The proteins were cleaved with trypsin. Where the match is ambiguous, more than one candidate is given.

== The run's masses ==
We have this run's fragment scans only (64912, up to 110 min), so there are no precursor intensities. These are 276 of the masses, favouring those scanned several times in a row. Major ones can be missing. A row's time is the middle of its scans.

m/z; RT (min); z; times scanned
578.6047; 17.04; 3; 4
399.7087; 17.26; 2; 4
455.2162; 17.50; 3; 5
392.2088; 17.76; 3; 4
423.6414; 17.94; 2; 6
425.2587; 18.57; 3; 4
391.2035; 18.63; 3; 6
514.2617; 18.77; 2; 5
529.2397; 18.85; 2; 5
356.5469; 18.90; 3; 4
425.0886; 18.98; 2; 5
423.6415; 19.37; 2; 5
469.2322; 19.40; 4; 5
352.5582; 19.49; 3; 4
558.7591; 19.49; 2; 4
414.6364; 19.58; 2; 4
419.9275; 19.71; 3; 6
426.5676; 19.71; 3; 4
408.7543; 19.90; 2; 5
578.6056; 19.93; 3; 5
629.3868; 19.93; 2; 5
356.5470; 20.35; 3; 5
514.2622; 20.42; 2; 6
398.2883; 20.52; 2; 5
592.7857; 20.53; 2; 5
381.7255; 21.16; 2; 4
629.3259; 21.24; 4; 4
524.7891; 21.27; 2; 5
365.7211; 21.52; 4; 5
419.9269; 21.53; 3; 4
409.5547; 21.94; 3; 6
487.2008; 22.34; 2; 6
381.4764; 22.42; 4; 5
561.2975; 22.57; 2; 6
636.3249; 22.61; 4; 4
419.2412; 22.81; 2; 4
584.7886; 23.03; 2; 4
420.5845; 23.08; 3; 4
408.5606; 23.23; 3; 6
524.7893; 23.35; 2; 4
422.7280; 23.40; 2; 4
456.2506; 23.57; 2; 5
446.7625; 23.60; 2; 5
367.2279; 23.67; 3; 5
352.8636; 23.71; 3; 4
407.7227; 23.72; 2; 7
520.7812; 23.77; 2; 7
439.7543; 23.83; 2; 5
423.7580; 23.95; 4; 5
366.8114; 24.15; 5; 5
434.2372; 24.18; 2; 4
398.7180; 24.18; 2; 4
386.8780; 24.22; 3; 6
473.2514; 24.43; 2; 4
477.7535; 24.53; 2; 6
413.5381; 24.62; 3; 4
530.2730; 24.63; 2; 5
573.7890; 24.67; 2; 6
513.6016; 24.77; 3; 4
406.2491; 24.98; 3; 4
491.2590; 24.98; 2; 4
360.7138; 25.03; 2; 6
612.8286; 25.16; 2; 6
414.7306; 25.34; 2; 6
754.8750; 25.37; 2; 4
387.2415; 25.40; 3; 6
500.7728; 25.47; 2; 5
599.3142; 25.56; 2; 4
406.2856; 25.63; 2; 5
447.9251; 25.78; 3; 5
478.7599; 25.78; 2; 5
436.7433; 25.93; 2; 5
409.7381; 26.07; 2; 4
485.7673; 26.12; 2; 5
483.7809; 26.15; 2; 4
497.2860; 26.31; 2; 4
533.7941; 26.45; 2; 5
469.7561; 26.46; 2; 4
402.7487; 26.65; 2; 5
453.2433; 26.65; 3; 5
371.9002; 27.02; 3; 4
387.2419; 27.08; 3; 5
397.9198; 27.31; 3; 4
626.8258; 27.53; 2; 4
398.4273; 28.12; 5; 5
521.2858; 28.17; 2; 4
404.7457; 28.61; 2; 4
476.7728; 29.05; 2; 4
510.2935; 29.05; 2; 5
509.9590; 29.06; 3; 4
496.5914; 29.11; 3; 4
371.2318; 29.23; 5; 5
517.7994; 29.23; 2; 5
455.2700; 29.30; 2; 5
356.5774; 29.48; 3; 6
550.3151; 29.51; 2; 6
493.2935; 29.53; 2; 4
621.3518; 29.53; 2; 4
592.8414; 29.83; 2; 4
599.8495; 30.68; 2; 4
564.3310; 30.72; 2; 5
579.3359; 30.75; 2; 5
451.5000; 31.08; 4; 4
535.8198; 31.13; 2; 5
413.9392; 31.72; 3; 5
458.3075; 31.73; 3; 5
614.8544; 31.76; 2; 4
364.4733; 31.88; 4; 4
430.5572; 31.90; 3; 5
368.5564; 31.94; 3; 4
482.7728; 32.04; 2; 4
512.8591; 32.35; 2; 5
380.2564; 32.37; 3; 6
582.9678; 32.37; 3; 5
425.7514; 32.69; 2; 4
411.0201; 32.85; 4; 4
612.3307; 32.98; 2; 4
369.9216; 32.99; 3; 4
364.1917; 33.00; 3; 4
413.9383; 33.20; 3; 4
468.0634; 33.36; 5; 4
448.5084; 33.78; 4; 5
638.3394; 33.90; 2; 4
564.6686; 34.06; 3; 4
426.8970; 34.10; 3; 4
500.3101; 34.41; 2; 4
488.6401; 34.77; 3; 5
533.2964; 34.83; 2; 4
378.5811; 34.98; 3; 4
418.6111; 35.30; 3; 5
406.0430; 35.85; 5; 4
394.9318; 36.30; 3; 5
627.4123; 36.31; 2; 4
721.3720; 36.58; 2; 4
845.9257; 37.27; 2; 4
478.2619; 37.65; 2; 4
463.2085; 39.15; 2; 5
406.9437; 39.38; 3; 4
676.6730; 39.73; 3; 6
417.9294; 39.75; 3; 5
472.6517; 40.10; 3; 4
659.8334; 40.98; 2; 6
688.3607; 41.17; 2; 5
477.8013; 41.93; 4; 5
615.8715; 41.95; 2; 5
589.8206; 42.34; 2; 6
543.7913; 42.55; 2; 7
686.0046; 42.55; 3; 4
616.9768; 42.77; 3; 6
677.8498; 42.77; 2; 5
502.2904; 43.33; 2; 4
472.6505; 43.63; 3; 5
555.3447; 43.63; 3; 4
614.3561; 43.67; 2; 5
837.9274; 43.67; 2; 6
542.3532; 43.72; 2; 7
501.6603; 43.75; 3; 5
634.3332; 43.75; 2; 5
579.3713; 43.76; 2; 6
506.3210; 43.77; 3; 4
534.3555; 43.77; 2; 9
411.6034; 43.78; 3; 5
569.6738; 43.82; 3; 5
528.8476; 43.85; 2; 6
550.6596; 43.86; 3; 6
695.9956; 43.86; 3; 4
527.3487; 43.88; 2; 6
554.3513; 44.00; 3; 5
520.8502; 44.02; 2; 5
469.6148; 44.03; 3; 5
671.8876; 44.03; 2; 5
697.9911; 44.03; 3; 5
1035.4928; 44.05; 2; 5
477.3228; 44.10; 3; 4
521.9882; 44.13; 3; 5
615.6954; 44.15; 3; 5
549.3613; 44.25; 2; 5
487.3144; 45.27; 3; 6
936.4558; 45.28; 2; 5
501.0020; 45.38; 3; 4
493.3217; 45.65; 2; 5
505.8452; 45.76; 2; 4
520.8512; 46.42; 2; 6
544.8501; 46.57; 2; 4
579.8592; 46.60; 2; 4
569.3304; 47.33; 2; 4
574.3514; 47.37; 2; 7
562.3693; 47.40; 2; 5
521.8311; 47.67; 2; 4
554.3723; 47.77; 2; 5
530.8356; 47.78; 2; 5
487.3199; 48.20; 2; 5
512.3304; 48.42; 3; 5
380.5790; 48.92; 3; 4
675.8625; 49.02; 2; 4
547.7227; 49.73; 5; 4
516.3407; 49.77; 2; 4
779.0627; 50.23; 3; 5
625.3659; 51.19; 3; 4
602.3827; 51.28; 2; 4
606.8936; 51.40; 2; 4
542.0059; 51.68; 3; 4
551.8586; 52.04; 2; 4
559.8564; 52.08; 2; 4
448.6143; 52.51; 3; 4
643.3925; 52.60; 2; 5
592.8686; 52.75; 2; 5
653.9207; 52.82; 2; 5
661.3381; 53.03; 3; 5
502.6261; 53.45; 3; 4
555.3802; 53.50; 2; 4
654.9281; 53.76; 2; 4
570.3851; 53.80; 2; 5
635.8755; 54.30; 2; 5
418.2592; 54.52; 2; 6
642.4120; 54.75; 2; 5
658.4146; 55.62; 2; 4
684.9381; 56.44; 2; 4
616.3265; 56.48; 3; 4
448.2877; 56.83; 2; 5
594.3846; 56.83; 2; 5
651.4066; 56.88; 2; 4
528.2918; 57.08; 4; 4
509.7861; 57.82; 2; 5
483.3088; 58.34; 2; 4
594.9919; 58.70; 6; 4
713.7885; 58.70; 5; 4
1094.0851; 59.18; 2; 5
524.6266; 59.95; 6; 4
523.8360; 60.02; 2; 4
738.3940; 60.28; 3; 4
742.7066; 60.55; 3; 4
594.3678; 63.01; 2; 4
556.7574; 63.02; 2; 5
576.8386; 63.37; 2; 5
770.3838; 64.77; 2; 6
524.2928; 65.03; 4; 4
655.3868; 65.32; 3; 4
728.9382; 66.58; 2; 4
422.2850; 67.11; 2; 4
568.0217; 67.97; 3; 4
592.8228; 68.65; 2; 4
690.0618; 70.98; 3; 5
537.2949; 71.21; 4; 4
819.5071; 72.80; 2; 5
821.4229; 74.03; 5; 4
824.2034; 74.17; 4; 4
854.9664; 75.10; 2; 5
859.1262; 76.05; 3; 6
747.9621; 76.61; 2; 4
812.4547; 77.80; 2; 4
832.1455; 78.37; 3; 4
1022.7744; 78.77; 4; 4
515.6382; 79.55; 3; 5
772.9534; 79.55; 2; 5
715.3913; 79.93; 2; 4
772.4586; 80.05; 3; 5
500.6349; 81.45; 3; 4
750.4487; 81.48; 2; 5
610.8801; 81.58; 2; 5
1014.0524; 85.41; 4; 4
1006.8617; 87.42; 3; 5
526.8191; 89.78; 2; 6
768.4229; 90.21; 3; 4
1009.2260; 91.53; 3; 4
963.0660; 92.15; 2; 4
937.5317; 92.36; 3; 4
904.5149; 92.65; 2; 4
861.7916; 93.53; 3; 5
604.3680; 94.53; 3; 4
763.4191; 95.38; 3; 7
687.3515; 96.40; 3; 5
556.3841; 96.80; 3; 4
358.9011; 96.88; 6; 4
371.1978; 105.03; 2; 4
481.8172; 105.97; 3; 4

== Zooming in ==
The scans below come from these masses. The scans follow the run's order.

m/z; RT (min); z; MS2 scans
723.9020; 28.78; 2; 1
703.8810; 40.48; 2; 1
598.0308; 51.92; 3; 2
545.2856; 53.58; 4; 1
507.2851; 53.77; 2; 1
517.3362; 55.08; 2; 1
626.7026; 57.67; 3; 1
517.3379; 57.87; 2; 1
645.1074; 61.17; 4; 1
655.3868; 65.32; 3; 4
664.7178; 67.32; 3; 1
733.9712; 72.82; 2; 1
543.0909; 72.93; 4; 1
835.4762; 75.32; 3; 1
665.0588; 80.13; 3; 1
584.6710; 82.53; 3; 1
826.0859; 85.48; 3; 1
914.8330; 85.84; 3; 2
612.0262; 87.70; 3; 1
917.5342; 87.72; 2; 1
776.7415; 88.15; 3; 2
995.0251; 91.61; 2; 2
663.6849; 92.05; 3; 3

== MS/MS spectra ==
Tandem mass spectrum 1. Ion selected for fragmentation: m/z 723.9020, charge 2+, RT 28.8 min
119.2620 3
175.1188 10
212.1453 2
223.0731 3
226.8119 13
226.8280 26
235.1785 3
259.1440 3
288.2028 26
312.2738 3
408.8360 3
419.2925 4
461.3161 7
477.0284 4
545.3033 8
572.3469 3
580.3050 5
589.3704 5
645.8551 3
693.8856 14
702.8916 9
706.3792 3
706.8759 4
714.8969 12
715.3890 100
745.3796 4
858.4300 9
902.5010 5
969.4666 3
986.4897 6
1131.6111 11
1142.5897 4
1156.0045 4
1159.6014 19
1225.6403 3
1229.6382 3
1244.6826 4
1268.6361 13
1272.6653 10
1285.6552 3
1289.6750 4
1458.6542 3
Leading candidate: (tmtpro)-RQPSEQELR [near certain]
Assignments:
  175.1188 y1
  288.2028 y2
  461.3161 b1
  545.3033 y4
  572.3469 b2-NH3
  580.3050 b7++
  589.3704 b2
  714.8969 precursor-H2O++
  715.3890 precursor-NH3++
  858.4300 y7
  902.5010 b5
  969.4666 y8-NH3
  986.4897 y8
  1131.6111 a7
  1159.6014 b7

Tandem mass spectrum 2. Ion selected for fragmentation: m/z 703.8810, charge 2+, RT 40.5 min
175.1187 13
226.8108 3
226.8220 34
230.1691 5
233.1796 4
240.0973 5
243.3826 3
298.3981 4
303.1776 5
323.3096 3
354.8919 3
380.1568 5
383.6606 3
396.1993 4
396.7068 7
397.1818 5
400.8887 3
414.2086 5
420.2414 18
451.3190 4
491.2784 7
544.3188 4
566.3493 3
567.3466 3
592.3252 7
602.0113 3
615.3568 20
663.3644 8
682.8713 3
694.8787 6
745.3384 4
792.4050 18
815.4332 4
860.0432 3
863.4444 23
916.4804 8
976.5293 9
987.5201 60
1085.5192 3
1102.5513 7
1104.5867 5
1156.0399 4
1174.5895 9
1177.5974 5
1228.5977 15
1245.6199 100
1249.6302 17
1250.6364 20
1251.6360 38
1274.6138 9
Leading candidate: (tmtpro)-DATAEALQQR [near certain]
Assignments:
  175.1187 y1
  303.1776 y2
  414.2086 y3-NH3
  420.2414 b1
  491.2784 b2
  544.3188 y4
  592.3252 b3
  615.3568 y5
  663.3644 b4
  694.8787 precursor-H2O++
  792.4050 b5
  815.4332 y7
  863.4444 b6
  916.4804 y8
  976.5293 b7
  987.5201 y9
  1104.5867 b8

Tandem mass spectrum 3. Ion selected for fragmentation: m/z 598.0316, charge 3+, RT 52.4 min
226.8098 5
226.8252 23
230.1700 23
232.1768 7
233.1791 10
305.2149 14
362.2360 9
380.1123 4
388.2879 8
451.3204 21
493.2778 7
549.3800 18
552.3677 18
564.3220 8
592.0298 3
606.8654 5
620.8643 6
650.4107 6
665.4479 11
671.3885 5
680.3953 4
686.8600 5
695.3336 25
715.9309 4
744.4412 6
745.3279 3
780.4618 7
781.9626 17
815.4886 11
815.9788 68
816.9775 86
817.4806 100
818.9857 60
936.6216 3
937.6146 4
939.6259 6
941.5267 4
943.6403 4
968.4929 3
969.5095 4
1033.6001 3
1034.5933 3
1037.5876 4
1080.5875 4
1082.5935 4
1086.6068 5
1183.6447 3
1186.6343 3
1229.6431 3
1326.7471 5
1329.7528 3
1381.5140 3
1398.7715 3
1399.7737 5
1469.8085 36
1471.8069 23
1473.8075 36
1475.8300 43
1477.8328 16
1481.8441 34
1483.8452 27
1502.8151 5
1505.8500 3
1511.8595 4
Leading candidate: (tmtpro)-GMSDK(tmtpro)LTK(tmtpro) [near certain]
Assignments:
  305.2149 tag ion
  362.2360 b1
  451.3204 y1
  493.2778 b2
  549.3800 y4++
  552.3677 y2
  564.3220 b5++
  592.0298 precursor-H2O+++
  620.8643 b6++
  650.4107 y6++
  665.4479 y3
  671.3885 b7++
  695.3336 b4
  715.9309 y7++

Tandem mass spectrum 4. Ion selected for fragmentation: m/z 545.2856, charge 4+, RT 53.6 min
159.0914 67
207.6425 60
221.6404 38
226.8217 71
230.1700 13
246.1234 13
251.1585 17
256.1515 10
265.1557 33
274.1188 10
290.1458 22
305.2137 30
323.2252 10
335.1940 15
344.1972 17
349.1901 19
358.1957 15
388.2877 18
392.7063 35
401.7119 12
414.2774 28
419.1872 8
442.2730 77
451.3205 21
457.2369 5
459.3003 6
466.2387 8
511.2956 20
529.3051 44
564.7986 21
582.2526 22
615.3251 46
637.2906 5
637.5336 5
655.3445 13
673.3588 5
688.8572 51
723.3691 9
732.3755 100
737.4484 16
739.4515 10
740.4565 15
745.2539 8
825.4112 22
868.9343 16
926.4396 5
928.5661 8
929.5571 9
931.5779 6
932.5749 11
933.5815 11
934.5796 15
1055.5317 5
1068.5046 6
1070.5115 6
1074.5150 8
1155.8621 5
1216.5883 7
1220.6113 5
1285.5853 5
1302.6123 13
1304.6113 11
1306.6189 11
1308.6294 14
Leading candidate: (tmtpro)-HSWSFTNK(tmtpro)YEDR [near certain]
Assignments:
  159.0914 Imm-W
  221.6404 b1++
  246.1234 internal-SW-CO
  256.1515 b2-H2O++
  265.1557 b2++
  274.1188 internal-SW
  290.1458 y2
  305.2137 tag ion
  349.1901 b3-H2O++
  358.1957 b3++
  392.7063 b4-H2O++
  401.7119 b4++
  414.2774 a1
  419.1872 y3
  442.2730 b1
  466.2387 b5-H2O++
  511.2956 b2-H2O
  529.3051 b2
  564.7986 y6++
  582.2526 y4
  615.3251 y7++
  688.8572 y8++
  723.3691 y9-H2O++
  732.3755 y9++
  825.4112 y10++
  868.9343 y11++

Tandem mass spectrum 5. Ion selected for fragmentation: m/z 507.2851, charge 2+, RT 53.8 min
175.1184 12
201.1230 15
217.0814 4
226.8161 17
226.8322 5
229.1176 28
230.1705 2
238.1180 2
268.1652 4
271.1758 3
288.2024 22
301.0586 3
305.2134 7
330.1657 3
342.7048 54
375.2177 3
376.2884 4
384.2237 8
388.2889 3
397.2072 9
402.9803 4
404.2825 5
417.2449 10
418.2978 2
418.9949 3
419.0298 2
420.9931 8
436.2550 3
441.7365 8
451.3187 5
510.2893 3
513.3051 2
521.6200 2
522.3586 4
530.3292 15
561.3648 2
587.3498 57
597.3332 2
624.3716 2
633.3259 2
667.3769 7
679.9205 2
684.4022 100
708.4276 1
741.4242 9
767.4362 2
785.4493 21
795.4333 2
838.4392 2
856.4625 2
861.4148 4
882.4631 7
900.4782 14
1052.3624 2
Leading candidate: LDTPGLEIR [near certain]
Assignments:
  175.1184 y1
  201.1230 a2
  217.0814 internal-DT
  229.1176 b2
  268.1652 internal-PGL
  271.1758 y2-NH3
  288.2024 y2
  330.1657 b3
  342.7048 y6++
  384.2237 y7-H2O++
  397.2072 internal-PGLE
  417.2449 y3
  441.7365 y8-H2O++
  510.2893 internal-PGLEI
  513.3051 y4-NH3
  530.3292 y4
  587.3498 y5
  667.3769 y6-NH3
  684.4022 y6
  767.4362 y7-H2O
  785.4493 y7
  882.4631 y8-H2O
  900.4782 y8

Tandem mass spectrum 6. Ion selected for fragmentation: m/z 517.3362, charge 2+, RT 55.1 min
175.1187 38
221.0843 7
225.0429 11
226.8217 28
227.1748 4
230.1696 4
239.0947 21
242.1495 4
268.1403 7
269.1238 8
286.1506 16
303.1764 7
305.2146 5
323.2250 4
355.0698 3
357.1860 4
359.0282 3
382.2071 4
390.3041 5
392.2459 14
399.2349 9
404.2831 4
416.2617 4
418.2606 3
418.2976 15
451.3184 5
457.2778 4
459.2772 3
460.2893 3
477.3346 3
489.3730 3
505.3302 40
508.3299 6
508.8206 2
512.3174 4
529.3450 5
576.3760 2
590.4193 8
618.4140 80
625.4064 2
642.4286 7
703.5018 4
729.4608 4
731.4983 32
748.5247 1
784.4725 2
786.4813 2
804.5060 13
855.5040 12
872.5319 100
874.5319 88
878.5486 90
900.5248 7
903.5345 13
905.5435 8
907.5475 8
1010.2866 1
Leading candidate: (tmtpro)-SILIGAR [very likely]
Assignments:
  175.1187 y1
  242.1495 internal-IGA
  286.1506 y3-NH3
  303.1764 y3
  305.2146 tag ion
  392.2459 b1
  399.2349 y4-NH3
  416.2617 y4
  477.3346 a2
  505.3302 b2
  508.3299 precursor-H2O++
  508.8206 precursor-NH3++
  512.3174 y5-NH3
  529.3450 y5
  590.4193 a3
  618.4140 b3
  625.4064 y6-NH3
  642.4286 y6
  703.5018 a4
  731.4983 b4

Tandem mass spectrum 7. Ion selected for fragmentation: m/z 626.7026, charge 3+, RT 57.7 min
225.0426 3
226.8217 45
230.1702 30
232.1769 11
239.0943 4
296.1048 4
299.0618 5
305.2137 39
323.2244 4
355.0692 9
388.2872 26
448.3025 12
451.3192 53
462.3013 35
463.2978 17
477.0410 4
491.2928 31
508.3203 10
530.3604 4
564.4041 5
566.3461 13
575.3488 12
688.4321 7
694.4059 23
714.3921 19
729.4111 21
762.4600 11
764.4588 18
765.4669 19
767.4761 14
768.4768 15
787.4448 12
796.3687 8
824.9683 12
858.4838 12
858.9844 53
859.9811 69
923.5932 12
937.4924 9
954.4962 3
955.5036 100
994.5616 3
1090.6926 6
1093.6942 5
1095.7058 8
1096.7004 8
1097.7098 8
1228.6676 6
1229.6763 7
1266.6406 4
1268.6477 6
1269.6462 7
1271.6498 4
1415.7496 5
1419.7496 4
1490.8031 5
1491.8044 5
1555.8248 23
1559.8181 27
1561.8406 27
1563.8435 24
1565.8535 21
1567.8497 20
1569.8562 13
Leading candidate: (tmtpro)-WK(tmtpro)PEYDK(tmtpro) [very likely]
Assignments:
  305.2137 tag ion
  451.3192 y1
  462.3013 b2++
  463.2978 a1
  491.2928 b1
  566.3461 y2
  575.3488 b4++
  694.4059 y6++
  714.3921 b6++
  729.4111 y3
  923.5932 b2
  937.4924 y5-H2O
  955.5036 y5

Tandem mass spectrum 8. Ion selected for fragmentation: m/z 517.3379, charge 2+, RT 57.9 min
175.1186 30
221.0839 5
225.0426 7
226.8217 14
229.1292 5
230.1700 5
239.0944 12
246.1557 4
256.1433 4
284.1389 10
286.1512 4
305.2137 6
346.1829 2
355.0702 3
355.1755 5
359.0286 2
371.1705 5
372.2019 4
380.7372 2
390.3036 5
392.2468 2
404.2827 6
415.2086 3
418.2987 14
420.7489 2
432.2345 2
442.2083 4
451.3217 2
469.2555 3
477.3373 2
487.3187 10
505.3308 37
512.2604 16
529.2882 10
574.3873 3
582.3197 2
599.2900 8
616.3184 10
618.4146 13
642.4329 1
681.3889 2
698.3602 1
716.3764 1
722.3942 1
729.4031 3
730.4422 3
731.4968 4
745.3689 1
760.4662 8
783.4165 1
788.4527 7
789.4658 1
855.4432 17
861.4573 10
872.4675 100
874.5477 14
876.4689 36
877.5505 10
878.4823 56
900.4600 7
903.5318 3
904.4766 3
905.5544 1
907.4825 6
Same precursor as scan 6, but 3 min later. The peaks in common include that scan's b1, b2, b3, b4, y1 and y6.
Leading candidate: (tmtpro)-SILIGAR [very likely]
Assignments:
  175.1186 y1
  229.1292 y2-NH3
  246.1557 y2
  286.1512 y3-NH3
  305.2137 tag ion
  392.2468 b1
  477.3373 a2
  487.3187 b2-H2O
  505.3308 b2
  618.4146 b3
  642.4329 y6
  731.4968 b4

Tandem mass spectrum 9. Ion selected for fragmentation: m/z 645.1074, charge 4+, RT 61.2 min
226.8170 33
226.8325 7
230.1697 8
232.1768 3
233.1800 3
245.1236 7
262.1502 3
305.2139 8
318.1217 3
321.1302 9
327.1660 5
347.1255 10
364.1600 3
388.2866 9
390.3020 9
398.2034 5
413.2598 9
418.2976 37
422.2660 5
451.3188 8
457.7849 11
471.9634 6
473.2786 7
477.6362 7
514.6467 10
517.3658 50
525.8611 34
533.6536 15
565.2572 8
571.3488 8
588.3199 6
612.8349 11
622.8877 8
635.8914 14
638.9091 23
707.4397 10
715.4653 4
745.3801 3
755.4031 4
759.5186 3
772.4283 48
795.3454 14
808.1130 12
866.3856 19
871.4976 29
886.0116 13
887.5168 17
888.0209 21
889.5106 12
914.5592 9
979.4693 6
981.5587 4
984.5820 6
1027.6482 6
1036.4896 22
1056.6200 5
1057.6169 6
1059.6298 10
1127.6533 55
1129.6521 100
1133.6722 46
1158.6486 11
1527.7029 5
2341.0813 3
Leading candidate: (tmtpro)-SLLK(tmtpro)PEHQGLATEVMC(cam)R [very likely]
Assignments:
  305.2139 tag ion
  318.1217 y2-NH3
  364.1600 internal-PEH
  471.9634 b7+++
  514.6467 b8+++
  525.8611 b4++
  533.6536 b9+++
  565.2572 y4
  571.3488 b10+++
  638.9091 b6++
  707.4397 b7++
  795.3454 y6
  866.3856 y7
  979.4693 y8
  1036.4896 y9
  1056.6200 b14++
  1527.7029 y13
Apparently also in the isolation window: (tmtpro)-LVPTQALSR/2 at m/z 644.90, with y2 262.1502, b2 517.3658, b4 715.4653, y7 772.4283, y8 871.4976, b6 914.5592, b7 1027.6482

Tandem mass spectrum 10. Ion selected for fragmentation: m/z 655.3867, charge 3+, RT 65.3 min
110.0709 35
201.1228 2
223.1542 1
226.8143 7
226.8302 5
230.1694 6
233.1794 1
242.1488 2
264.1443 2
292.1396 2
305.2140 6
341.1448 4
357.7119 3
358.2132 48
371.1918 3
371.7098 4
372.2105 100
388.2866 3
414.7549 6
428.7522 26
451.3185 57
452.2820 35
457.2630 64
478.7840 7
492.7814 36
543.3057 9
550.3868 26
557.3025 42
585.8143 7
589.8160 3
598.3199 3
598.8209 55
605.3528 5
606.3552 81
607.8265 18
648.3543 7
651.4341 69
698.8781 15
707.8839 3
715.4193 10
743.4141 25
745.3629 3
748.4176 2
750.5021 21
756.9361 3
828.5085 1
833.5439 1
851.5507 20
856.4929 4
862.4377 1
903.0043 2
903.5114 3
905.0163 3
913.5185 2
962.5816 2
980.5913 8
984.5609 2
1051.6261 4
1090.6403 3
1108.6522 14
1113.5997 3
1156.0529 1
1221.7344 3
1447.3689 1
Leading candidate: (tmtpro)-FPGHLGAETVTVK(tmtpro) [near certain]
Assignments:
  110.0709 Imm-H
  201.1228 internal-TV
  242.1488 internal-LGA
  292.1396 internal-PGH
  305.2140 tag ion
  371.1918 internal-LGAE
  372.2105 b4++
  428.7522 b5++
  451.3185 y1
  452.2820 b1
  457.2630 b6++
  492.7814 b7++
  550.3868 y2
  557.3025 b8++
  598.8209 b9-H2O++
  606.3552 b3
  607.8265 b9++
  648.3543 b10-H2O++
  651.4341 y3
  698.8781 b11-H2O++
  707.8839 b11++
  715.4193 a4
  743.4141 b4
  748.4176 b12-H2O++
  750.5021 y4
  756.9361 y12++
  828.5085 a5
  833.5439 y5-H2O
  851.5507 y5
  856.4929 b5
  913.5185 b6
  962.5816 y6-H2O
  980.5913 y6
  984.5609 b7
  1051.6261 y7
  1090.6403 y8-H2O
  1108.6522 y8
  1113.5997 b8
  1221.7344 y9

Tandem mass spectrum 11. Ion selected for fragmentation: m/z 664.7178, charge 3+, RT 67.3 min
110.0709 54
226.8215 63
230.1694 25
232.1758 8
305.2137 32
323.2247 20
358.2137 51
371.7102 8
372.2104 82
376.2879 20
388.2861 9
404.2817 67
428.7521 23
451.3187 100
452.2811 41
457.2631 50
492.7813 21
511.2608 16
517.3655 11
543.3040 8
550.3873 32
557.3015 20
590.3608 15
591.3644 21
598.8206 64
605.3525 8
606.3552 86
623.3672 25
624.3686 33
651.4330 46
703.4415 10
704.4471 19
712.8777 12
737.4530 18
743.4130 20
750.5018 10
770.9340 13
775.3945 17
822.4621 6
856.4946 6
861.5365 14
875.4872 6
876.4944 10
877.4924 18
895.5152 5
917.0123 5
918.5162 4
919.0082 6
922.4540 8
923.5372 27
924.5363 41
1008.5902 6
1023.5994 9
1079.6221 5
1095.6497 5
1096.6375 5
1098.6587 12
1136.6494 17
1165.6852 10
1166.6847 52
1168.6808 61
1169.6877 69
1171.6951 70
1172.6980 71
Compared with scan 10, the neutral mass is about 27.99 Da heavier. Shared peaks include scan 10's b5++, b6++, b7++, b8++, y1, y2, y3 and y4. Moved by the same mass, divided by the ion's charge: scan 10's y6 to 1008.5902, y7 to 1079.6221, y8 to 1136.6494, y12++ to 770.9340.
Leading candidate: (tmtpro)-FPGHLGAET(fo)VTVK(tmtpro) [very likely]
Assignments:
  110.0709 Imm-H
  305.2137 tag ion
  372.2104 b4++
  428.7521 b5++
  451.3187 y1
  452.2811 b1
  457.2631 b6++
  492.7813 b7++
  550.3873 y2
  557.3015 b8++
  606.3552 b3
  651.4330 y3
  712.8777 b11-H2O++
  743.4130 b4
  750.5018 y4
  770.9340 y12++
  856.4946 b5
  861.5365 y5-H2O
  895.5152 b6-H2O
  1008.5902 y6
  1079.6221 y7
  1136.6494 y8

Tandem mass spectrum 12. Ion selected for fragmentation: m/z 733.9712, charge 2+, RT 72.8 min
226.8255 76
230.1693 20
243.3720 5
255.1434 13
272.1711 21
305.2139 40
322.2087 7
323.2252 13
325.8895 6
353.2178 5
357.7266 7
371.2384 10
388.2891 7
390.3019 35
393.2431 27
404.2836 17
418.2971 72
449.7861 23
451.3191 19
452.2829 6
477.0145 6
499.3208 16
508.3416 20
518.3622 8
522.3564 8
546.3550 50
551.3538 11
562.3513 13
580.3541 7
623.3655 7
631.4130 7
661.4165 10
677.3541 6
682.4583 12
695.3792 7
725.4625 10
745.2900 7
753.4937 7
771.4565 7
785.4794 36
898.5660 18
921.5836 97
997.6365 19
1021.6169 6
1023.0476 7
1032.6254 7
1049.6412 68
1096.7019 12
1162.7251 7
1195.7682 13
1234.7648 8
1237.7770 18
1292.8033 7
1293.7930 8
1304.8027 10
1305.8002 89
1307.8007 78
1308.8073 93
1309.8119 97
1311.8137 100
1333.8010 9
Leading candidate: (tmtpro)-IQPAAIVVVPR [near certain]
Assignments:
  255.1434 y2-NH3
  272.1711 y2
  305.2139 tag ion
  353.2178 internal-PAAI
  371.2384 y3
  390.3019 a1
  418.2971 b1
  452.2829 internal-PAAIV
  518.3622 a2
  546.3550 b2
  551.3538 internal-PAAIVV
  682.4583 y6
  725.4625 precursor-NH3++
  753.4937 y7
  785.4794 b5
  898.5660 b6
  921.5836 y9
  997.6365 b7
  1032.6254 y10-NH3
  1049.6412 y10
  1096.7019 b8
  1195.7682 b9

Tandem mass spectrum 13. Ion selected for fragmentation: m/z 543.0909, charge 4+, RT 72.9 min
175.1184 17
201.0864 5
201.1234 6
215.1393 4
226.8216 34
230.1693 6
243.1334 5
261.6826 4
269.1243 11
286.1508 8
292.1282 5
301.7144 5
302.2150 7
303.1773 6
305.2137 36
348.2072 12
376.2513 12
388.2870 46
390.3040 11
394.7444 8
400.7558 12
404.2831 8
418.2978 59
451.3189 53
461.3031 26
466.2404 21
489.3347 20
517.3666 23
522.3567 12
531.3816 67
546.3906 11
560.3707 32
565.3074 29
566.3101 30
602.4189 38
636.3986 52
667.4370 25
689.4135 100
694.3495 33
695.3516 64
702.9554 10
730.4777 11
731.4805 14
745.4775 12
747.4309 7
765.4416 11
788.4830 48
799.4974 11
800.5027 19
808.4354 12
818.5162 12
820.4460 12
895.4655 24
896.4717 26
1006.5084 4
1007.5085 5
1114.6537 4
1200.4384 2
Leading candidate: (tmtpro)-ALAEVIK(tmtpro)AEGGAK(tmtpro) [near certain]
Assignments:
  261.6826 y2++
  305.2137 tag ion
  376.2513 b1
  451.3189 y1
  489.3347 b2
  522.3567 y2
  560.3707 b3
  636.3986 y4
  667.4370 b7++
  689.4135 b4
  702.9554 b8++
  747.4309 y5-H2O
  765.4416 y5
  788.4830 b5
Apparently also in the isolation window: (tmtpro)-ILAQSIEVYQR/3 at m/z 541.98, with y1 175.1184, y2 303.1773, y3 466.2404, b2 531.3816, y4 565.3074, b3 602.4189, y5 694.3495, b4 730.4777

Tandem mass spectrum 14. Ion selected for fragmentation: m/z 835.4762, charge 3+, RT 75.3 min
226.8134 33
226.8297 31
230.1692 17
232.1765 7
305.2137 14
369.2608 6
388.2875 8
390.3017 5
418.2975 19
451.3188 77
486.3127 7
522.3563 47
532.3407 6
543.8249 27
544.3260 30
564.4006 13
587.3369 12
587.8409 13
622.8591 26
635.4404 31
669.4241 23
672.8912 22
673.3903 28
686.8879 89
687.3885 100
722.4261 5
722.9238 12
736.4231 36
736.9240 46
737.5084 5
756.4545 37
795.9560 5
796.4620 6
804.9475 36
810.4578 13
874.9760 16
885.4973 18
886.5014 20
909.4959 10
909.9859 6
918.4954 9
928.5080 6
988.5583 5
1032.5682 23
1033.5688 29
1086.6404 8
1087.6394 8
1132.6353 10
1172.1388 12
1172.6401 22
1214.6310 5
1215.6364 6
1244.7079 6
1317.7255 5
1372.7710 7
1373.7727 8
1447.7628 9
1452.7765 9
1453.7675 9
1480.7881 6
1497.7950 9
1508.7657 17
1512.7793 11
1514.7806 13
Leading candidate: (tmtpro)-K(tmtpro)YADSAQVFESFAK(tmtpro) isolated at M+1 [near certain]
Assignments:
  305.2137 tag ion
  369.2608 b1++
  451.3188 y1
  486.3127 b3++
  522.3563 y2
  543.8249 b4++
  544.3260 b4++ isotope
  587.3369 b5++
  587.8409 b5++ isotope
  622.8591 b6++
  669.4241 y3
  686.8879 b7++
  687.3885 b7++ isotope
  736.4231 b8++
  736.9240 b8++ isotope
  737.5084 b1
  756.4545 y4
  885.4973 y5
  886.5014 y5 isotope
  1032.5682 y6
  1033.5688 y6 isotope
  1086.6404 b4
  1087.6394 b4 isotope
  1244.7079 b6
  1372.7710 b7
  1373.7727 b7 isotope
  1514.7806 y11-H2O

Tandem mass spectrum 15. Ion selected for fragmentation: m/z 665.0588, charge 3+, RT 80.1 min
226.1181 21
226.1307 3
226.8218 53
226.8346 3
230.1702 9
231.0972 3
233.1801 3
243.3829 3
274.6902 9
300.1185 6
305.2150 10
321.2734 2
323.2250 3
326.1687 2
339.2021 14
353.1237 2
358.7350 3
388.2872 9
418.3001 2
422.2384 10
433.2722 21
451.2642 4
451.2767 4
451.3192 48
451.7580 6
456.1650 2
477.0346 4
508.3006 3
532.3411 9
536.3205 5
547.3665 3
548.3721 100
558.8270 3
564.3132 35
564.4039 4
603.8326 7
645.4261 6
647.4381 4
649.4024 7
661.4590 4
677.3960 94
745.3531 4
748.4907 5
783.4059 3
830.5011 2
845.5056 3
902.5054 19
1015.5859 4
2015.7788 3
Leading candidate: (tmtpro)-QMLPQLTESLPK(tmtpro) [near certain]
Assignments:
  226.1181 internal-PQ
  231.0972 internal-TE
  274.6902 y2++
  305.2150 tag ion
  339.2021 internal-LPQ
  433.2722 b1
  451.3192 y1
  536.3205 a2
  548.3721 y2
  564.3132 b2
  649.4024 a3
  661.4590 y3
  677.3960 b3
  748.4907 y4
  902.5054 b5
  1015.5859 b6

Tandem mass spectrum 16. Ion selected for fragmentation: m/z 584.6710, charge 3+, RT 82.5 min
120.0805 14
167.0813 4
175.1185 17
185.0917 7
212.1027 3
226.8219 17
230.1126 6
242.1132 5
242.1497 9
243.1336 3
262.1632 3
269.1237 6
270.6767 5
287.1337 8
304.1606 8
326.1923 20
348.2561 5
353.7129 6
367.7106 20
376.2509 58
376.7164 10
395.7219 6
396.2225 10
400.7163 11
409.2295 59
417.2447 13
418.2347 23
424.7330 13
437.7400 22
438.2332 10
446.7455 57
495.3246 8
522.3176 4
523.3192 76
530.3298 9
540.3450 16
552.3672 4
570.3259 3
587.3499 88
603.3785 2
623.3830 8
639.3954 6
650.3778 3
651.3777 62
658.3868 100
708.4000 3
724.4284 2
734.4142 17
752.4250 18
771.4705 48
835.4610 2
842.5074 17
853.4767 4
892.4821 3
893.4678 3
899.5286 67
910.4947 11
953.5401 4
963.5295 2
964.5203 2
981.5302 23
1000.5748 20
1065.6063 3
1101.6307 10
Leading candidate: (tmtpro)-AFQTTGALAGLIER [near certain]
Assignments:
  120.0805 Imm-F
  175.1185 y1
  212.1027 internal-QT-H2O
  230.1126 internal-QT
  242.1497 internal-GAL
  243.1336 internal-IE
  287.1337 y2-NH3
  304.1606 y2
  348.2561 a1
  376.2509 b1
  417.2447 y3
  495.3246 a2
  523.3192 b2
  530.3298 y4
  570.3259 y5-NH3
  587.3499 y5
  623.3830 a3
  651.3777 b3
  658.3868 y6
  724.4284 a4
  734.4142 b4-H2O
  752.4250 b4
  771.4705 y7
  835.4610 b5-H2O
  842.5074 y8
  853.4767 b5
  892.4821 b6-H2O
  893.4678 b6-NH3
  899.5286 y9
  910.4947 b6
  953.5401 a7
  981.5302 b7
  1000.5748 y10
  1101.6307 y11

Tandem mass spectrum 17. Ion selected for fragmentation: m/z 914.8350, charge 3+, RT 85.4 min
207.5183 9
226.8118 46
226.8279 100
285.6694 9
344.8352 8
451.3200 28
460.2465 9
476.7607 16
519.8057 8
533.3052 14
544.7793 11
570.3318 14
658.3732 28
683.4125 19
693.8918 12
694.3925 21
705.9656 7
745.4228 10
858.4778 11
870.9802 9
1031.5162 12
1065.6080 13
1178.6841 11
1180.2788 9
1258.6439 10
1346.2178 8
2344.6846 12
Leading candidate: (tmtpro)-HQLPDGLLHAVGAVGDFMEK(tmtpro) [very likely]
Assignments:
  285.6694 b2++
  451.3200 y1
  476.7607 b6++
  533.3052 b7++
  570.3318 b2
  658.3732 b9++
  683.4125 b3
  693.8918 b10++
  858.4778 y4
  1065.6080 b7
  1178.6841 b8

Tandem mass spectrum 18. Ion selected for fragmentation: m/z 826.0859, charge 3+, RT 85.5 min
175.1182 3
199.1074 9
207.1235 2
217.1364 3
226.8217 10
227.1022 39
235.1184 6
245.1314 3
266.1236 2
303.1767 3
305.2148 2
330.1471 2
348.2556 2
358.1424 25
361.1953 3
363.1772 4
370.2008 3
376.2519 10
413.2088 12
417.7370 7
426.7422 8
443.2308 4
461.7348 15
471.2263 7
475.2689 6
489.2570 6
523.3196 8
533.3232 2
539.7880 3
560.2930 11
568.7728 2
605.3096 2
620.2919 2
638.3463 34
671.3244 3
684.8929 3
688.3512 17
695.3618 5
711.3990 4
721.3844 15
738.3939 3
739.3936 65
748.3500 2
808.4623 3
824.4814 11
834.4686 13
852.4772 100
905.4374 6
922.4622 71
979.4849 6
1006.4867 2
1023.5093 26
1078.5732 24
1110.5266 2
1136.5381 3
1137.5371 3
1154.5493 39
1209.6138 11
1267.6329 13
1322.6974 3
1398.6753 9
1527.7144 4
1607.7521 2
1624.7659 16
Leading candidate: (tmtpro)-AFDTLPEMIMTPHQAWQR [near certain]
Assignments:
  175.1182 y1
  199.1074 internal-TP
  207.1235 internal-PH-CO
  227.1022 internal-PE
  235.1184 internal-PH
  245.1314 y3++
  266.1236 internal-HQ
  303.1767 y2
  305.2148 tag ion
  330.1471 internal-MTP
  348.2556 a1
  358.1424 internal-PEM
  363.1772 internal-PHQ
  376.2519 b1
  413.2088 y6++
  443.2308 internal-IMTP
  461.7348 y7++
  471.2263 internal-LPEM
  489.2570 y3
  523.3196 b2
  560.2930 y4
  568.7728 y9-H2O++
  620.2919 internal-PHQAW
  638.3463 b3
  671.3244 y5-NH3
  688.3512 y5
  711.3990 a4
  721.3844 b4-H2O
  739.3936 b4
  748.3500 internal-PHQAWQ
  824.4814 a5
  834.4686 b5-H2O
  852.4772 b5
  905.4374 y7-NH3
  922.4622 y7
  1006.4867 y8-NH3
  1023.5093 y8
  1078.5732 b7
  1136.5381 y9-H2O
  1137.5371 y9-H2O isotope
  1154.5493 y9
  1209.6138 b8
  1267.6329 y10
  1322.6974 b9
  1398.6753 y11
  1527.7144 y12
  1607.7521 y13-NH3
  1624.7659 y13

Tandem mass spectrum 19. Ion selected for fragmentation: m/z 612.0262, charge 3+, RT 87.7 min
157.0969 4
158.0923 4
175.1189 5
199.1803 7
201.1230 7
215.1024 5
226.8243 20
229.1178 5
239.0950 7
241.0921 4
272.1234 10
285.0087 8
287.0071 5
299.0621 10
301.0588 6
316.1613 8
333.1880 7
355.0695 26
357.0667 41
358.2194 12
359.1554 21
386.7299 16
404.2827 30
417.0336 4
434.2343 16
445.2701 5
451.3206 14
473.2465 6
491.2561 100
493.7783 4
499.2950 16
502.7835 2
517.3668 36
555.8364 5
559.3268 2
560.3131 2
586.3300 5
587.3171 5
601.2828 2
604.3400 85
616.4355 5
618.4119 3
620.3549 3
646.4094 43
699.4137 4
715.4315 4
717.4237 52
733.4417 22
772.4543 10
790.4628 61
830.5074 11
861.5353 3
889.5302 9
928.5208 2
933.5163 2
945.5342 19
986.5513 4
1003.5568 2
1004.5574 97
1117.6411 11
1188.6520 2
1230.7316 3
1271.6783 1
Leading candidate: (tmtpro)-VLESGVDILIGTTGR [near certain]
Assignments:
  157.0969 internal-GV
  158.0923 y1-NH3
  175.1189 y1
  201.1230 internal-DI-CO
  215.1024 internal-VD
  229.1178 internal-DI
  272.1234 internal-GVD
  316.1613 y3-NH3
  333.1880 y3
  359.1554 internal-SGVD
  404.2827 b1
  434.2343 y4
  473.2465 y5-H2O
  491.2561 y5
  517.3668 b2
  586.3300 y6-H2O
  587.3171 y6-NH3
  604.3400 y6
  618.4119 a3
  646.4094 b3
  699.4137 y7-H2O
  715.4315 b4-H2O
  717.4237 y7
  733.4417 b4
  772.4543 b5-H2O
  790.4628 b5
  830.5074 y8
  861.5353 a6
  889.5302 b6
  945.5342 y9
  986.5513 b7-H2O
  1004.5574 b7
  1117.6411 b8
  1188.6520 y12
  1230.7316 b9

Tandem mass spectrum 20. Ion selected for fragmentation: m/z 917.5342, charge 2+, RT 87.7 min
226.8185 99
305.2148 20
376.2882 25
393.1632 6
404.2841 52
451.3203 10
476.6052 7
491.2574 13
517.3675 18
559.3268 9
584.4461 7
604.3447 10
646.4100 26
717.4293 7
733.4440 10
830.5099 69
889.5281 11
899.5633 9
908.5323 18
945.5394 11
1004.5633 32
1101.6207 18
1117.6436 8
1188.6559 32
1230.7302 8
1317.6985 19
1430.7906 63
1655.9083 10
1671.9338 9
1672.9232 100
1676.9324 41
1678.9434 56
Same neutral mass as scan 19, at another charge and at about the same time. Recurring here: scan 19's b8, b9, y5, y6, y7, y8, y9 and y12.
Leading candidate: (tmtpro)-VLESGVDILIGTTGR [near certain]
Assignments:
  305.2148 tag ion
  376.2882 a1
  404.2841 b1
  491.2574 y5
  517.3675 b2
  604.3447 y6
  646.4100 b3
  717.4293 y7
  733.4440 b4
  830.5099 y8
  889.5281 b6
  908.5323 precursor-H2O++
  945.5394 y9
  1004.5633 b7
  1101.6207 y11
  1117.6436 b8
  1188.6559 y12
  1230.7302 b9
  1317.6985 y13
  1430.7906 y14

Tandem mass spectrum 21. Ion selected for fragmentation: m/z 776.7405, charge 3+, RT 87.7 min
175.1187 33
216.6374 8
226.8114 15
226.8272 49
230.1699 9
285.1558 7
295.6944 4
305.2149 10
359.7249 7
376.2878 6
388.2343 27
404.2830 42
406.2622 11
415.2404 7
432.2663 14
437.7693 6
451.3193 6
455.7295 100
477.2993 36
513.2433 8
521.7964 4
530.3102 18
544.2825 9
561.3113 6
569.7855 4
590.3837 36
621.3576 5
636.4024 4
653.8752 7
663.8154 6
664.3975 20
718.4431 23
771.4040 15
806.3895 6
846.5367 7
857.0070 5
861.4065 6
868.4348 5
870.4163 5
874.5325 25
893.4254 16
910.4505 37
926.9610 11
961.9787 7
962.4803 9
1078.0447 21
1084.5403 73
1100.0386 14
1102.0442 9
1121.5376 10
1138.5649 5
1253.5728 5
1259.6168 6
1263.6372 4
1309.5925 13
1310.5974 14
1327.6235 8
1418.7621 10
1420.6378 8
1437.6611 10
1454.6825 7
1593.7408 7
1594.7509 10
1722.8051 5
Leading candidate: (tmtpro)-TALQGVQGMLDYWETRR [near certain]
Assignments:
  175.1187 y1
  216.6374 y3++
  285.1558 internal-QGV
  305.2149 tag ion
  406.2622 b1
  415.2404 y3-NH3
  432.2663 y3
  455.7295 y6++
  477.2993 b2
  513.2433 y7++
  544.2825 y4-NH3
  561.3113 y4
  569.7855 y8++
  590.3837 b3
  663.8154 y10++
  718.4431 b4
  846.5367 a6
  861.4065 y14-NH3++
  874.5325 b6
  893.4254 y6-NH3
  910.4505 y6
  961.9787 y16++
  962.4803 y16++ isotope
  1121.5376 y8-NH3
  1138.5649 y8
  1309.5925 y10-NH3
  1310.5974 y10-NH3 isotope
  1418.7621 b11
  1437.6611 y11-NH3
  1454.6825 y11
  1593.7408 y13-NH3
  1594.7509 y13-NH3 isotope

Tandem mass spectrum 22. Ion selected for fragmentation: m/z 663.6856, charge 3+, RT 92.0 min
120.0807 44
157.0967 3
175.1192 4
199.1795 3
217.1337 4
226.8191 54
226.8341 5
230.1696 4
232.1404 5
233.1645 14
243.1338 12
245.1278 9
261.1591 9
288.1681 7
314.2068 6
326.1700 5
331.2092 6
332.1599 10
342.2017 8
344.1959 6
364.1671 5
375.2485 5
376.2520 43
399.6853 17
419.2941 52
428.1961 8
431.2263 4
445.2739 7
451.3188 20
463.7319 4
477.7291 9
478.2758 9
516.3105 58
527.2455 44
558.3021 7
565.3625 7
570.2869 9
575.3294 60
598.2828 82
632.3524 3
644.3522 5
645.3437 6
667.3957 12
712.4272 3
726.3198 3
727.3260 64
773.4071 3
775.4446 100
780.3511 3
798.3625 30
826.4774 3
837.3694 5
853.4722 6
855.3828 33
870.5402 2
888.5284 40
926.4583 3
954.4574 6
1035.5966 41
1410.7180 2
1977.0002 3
Leading candidate: (tmtpro)-AC(triox)AEAGVFLISPFVGR [very likely]
Assignments:
  120.0807 Imm-F
  157.0967 internal-GV
  175.1192 y1
  217.1337 internal-PF-CO
  232.1404 y2
  233.1645 internal-FL-CO
  245.1278 internal-PF
  261.1591 internal-FL
  288.1681 y5++
  314.2068 internal-LIS
  331.2092 y3
  332.1599 internal-SPF
  344.1959 internal-PFV
  376.2520 b1
  431.2263 internal-SPFV
  478.2758 y4
  527.2455 b2
  558.3021 y5-NH3
  570.2869 a3
  575.3294 y5
  598.2828 b3
  644.3522 y6-H2O
  727.3260 b4
  775.4446 y7
  780.3511 b5-H2O
  798.3625 b5
  837.3694 b6-H2O
  855.3828 b6
  888.5284 y8
  926.4583 a7
  954.4574 b7
  1035.5966 y9

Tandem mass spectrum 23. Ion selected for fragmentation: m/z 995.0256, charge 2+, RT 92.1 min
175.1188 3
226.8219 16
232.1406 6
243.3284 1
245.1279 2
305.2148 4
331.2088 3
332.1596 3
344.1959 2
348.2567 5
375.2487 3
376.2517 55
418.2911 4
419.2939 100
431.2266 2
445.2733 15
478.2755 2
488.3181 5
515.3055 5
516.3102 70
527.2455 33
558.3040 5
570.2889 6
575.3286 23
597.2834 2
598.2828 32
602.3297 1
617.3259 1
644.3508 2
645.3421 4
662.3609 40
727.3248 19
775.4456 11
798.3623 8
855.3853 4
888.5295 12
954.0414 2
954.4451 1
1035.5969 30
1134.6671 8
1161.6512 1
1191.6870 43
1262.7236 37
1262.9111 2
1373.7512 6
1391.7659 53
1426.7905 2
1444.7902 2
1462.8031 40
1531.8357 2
Same neutral mass as scan 22, at another charge and at about the same time. Recurring here: that scan's y1, y2, y3, y4, y5, y7, y8 and y9.
Leading candidate: (tmtpro)-AC(triox)AEAGVFLISPFVGR [very likely]
Assignments:
  175.1188 y1
  232.1406 y2
  245.1279 internal-PF
  305.2148 tag ion
  331.2088 y3
  332.1596 internal-SPF
  344.1959 internal-PFV
  348.2567 a1
  376.2517 b1
  431.2266 internal-SPFV
  478.2755 y4
  527.2455 b2
  558.3040 y5-NH3
  570.2889 a3
  575.3286 y5
  598.2828 b3
  644.3508 y6-H2O
  662.3609 y6
  727.3248 b4
  775.4456 y7
  798.3623 b5
  855.3853 b6
  888.5295 y8
  954.4451 b7
  1035.5969 y9
  1134.6671 y10
  1191.6870 y11
  1262.7236 y12
  1373.7512 y13-H2O
  1391.7659 y13
  1444.7902 y14-H2O
  1462.8031 y14

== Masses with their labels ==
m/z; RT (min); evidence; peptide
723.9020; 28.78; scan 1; (tmtpro)-RQPSEQELR
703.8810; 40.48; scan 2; (tmtpro)-DATAEALQQR
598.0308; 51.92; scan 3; (tmtpro)-GMSDK(tmtpro)LTK(tmtpro)
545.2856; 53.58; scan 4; (tmtpro)-HSWSFTNK(tmtpro)YEDR
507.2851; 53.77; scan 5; LDTPGLEIR
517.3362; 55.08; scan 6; (tmtpro)-SILIGAR
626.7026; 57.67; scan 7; (tmtpro)-WK(tmtpro)PEYDK(tmtpro)
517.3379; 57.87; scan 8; (tmtpro)-SILIGAR
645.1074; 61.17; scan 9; (tmtpro)-SLLK(tmtpro)PEHQGLATEVMC(cam)R
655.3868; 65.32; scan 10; (tmtpro)-FPGHLGAETVTVK(tmtpro)
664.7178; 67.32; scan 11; (tmtpro)-FPGHLGAET(fo)VTVK(tmtpro)
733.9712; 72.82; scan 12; (tmtpro)-IQPAAIVVVPR
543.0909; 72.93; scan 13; (tmtpro)-ALAEVIK(tmtpro)AEGGAK(tmtpro)
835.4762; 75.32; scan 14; (tmtpro)-K(tmtpro)YADSAQVFESFAK(tmtpro) isolated at M+1
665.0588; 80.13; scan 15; (tmtpro)-QMLPQLTESLPK(tmtpro)
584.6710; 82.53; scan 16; (tmtpro)-AFQTTGALAGLIER
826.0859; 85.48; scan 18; (tmtpro)-AFDTLPEMIMTPHQAWQR
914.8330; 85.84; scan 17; (tmtpro)-HQLPDGLLHAVGAVGDFMEK(tmtpro)
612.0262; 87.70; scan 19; (tmtpro)-VLESGVDILIGTTGR
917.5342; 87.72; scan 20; (tmtpro)-VLESGVDILIGTTGR
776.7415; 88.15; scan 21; (tmtpro)-TALQGVQGMLDYWETRR
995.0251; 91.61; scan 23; (tmtpro)-AC(triox)AEAGVFLISPFVGR
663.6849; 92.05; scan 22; (tmtpro)-AC(triox)AEAGVFLISPFVGR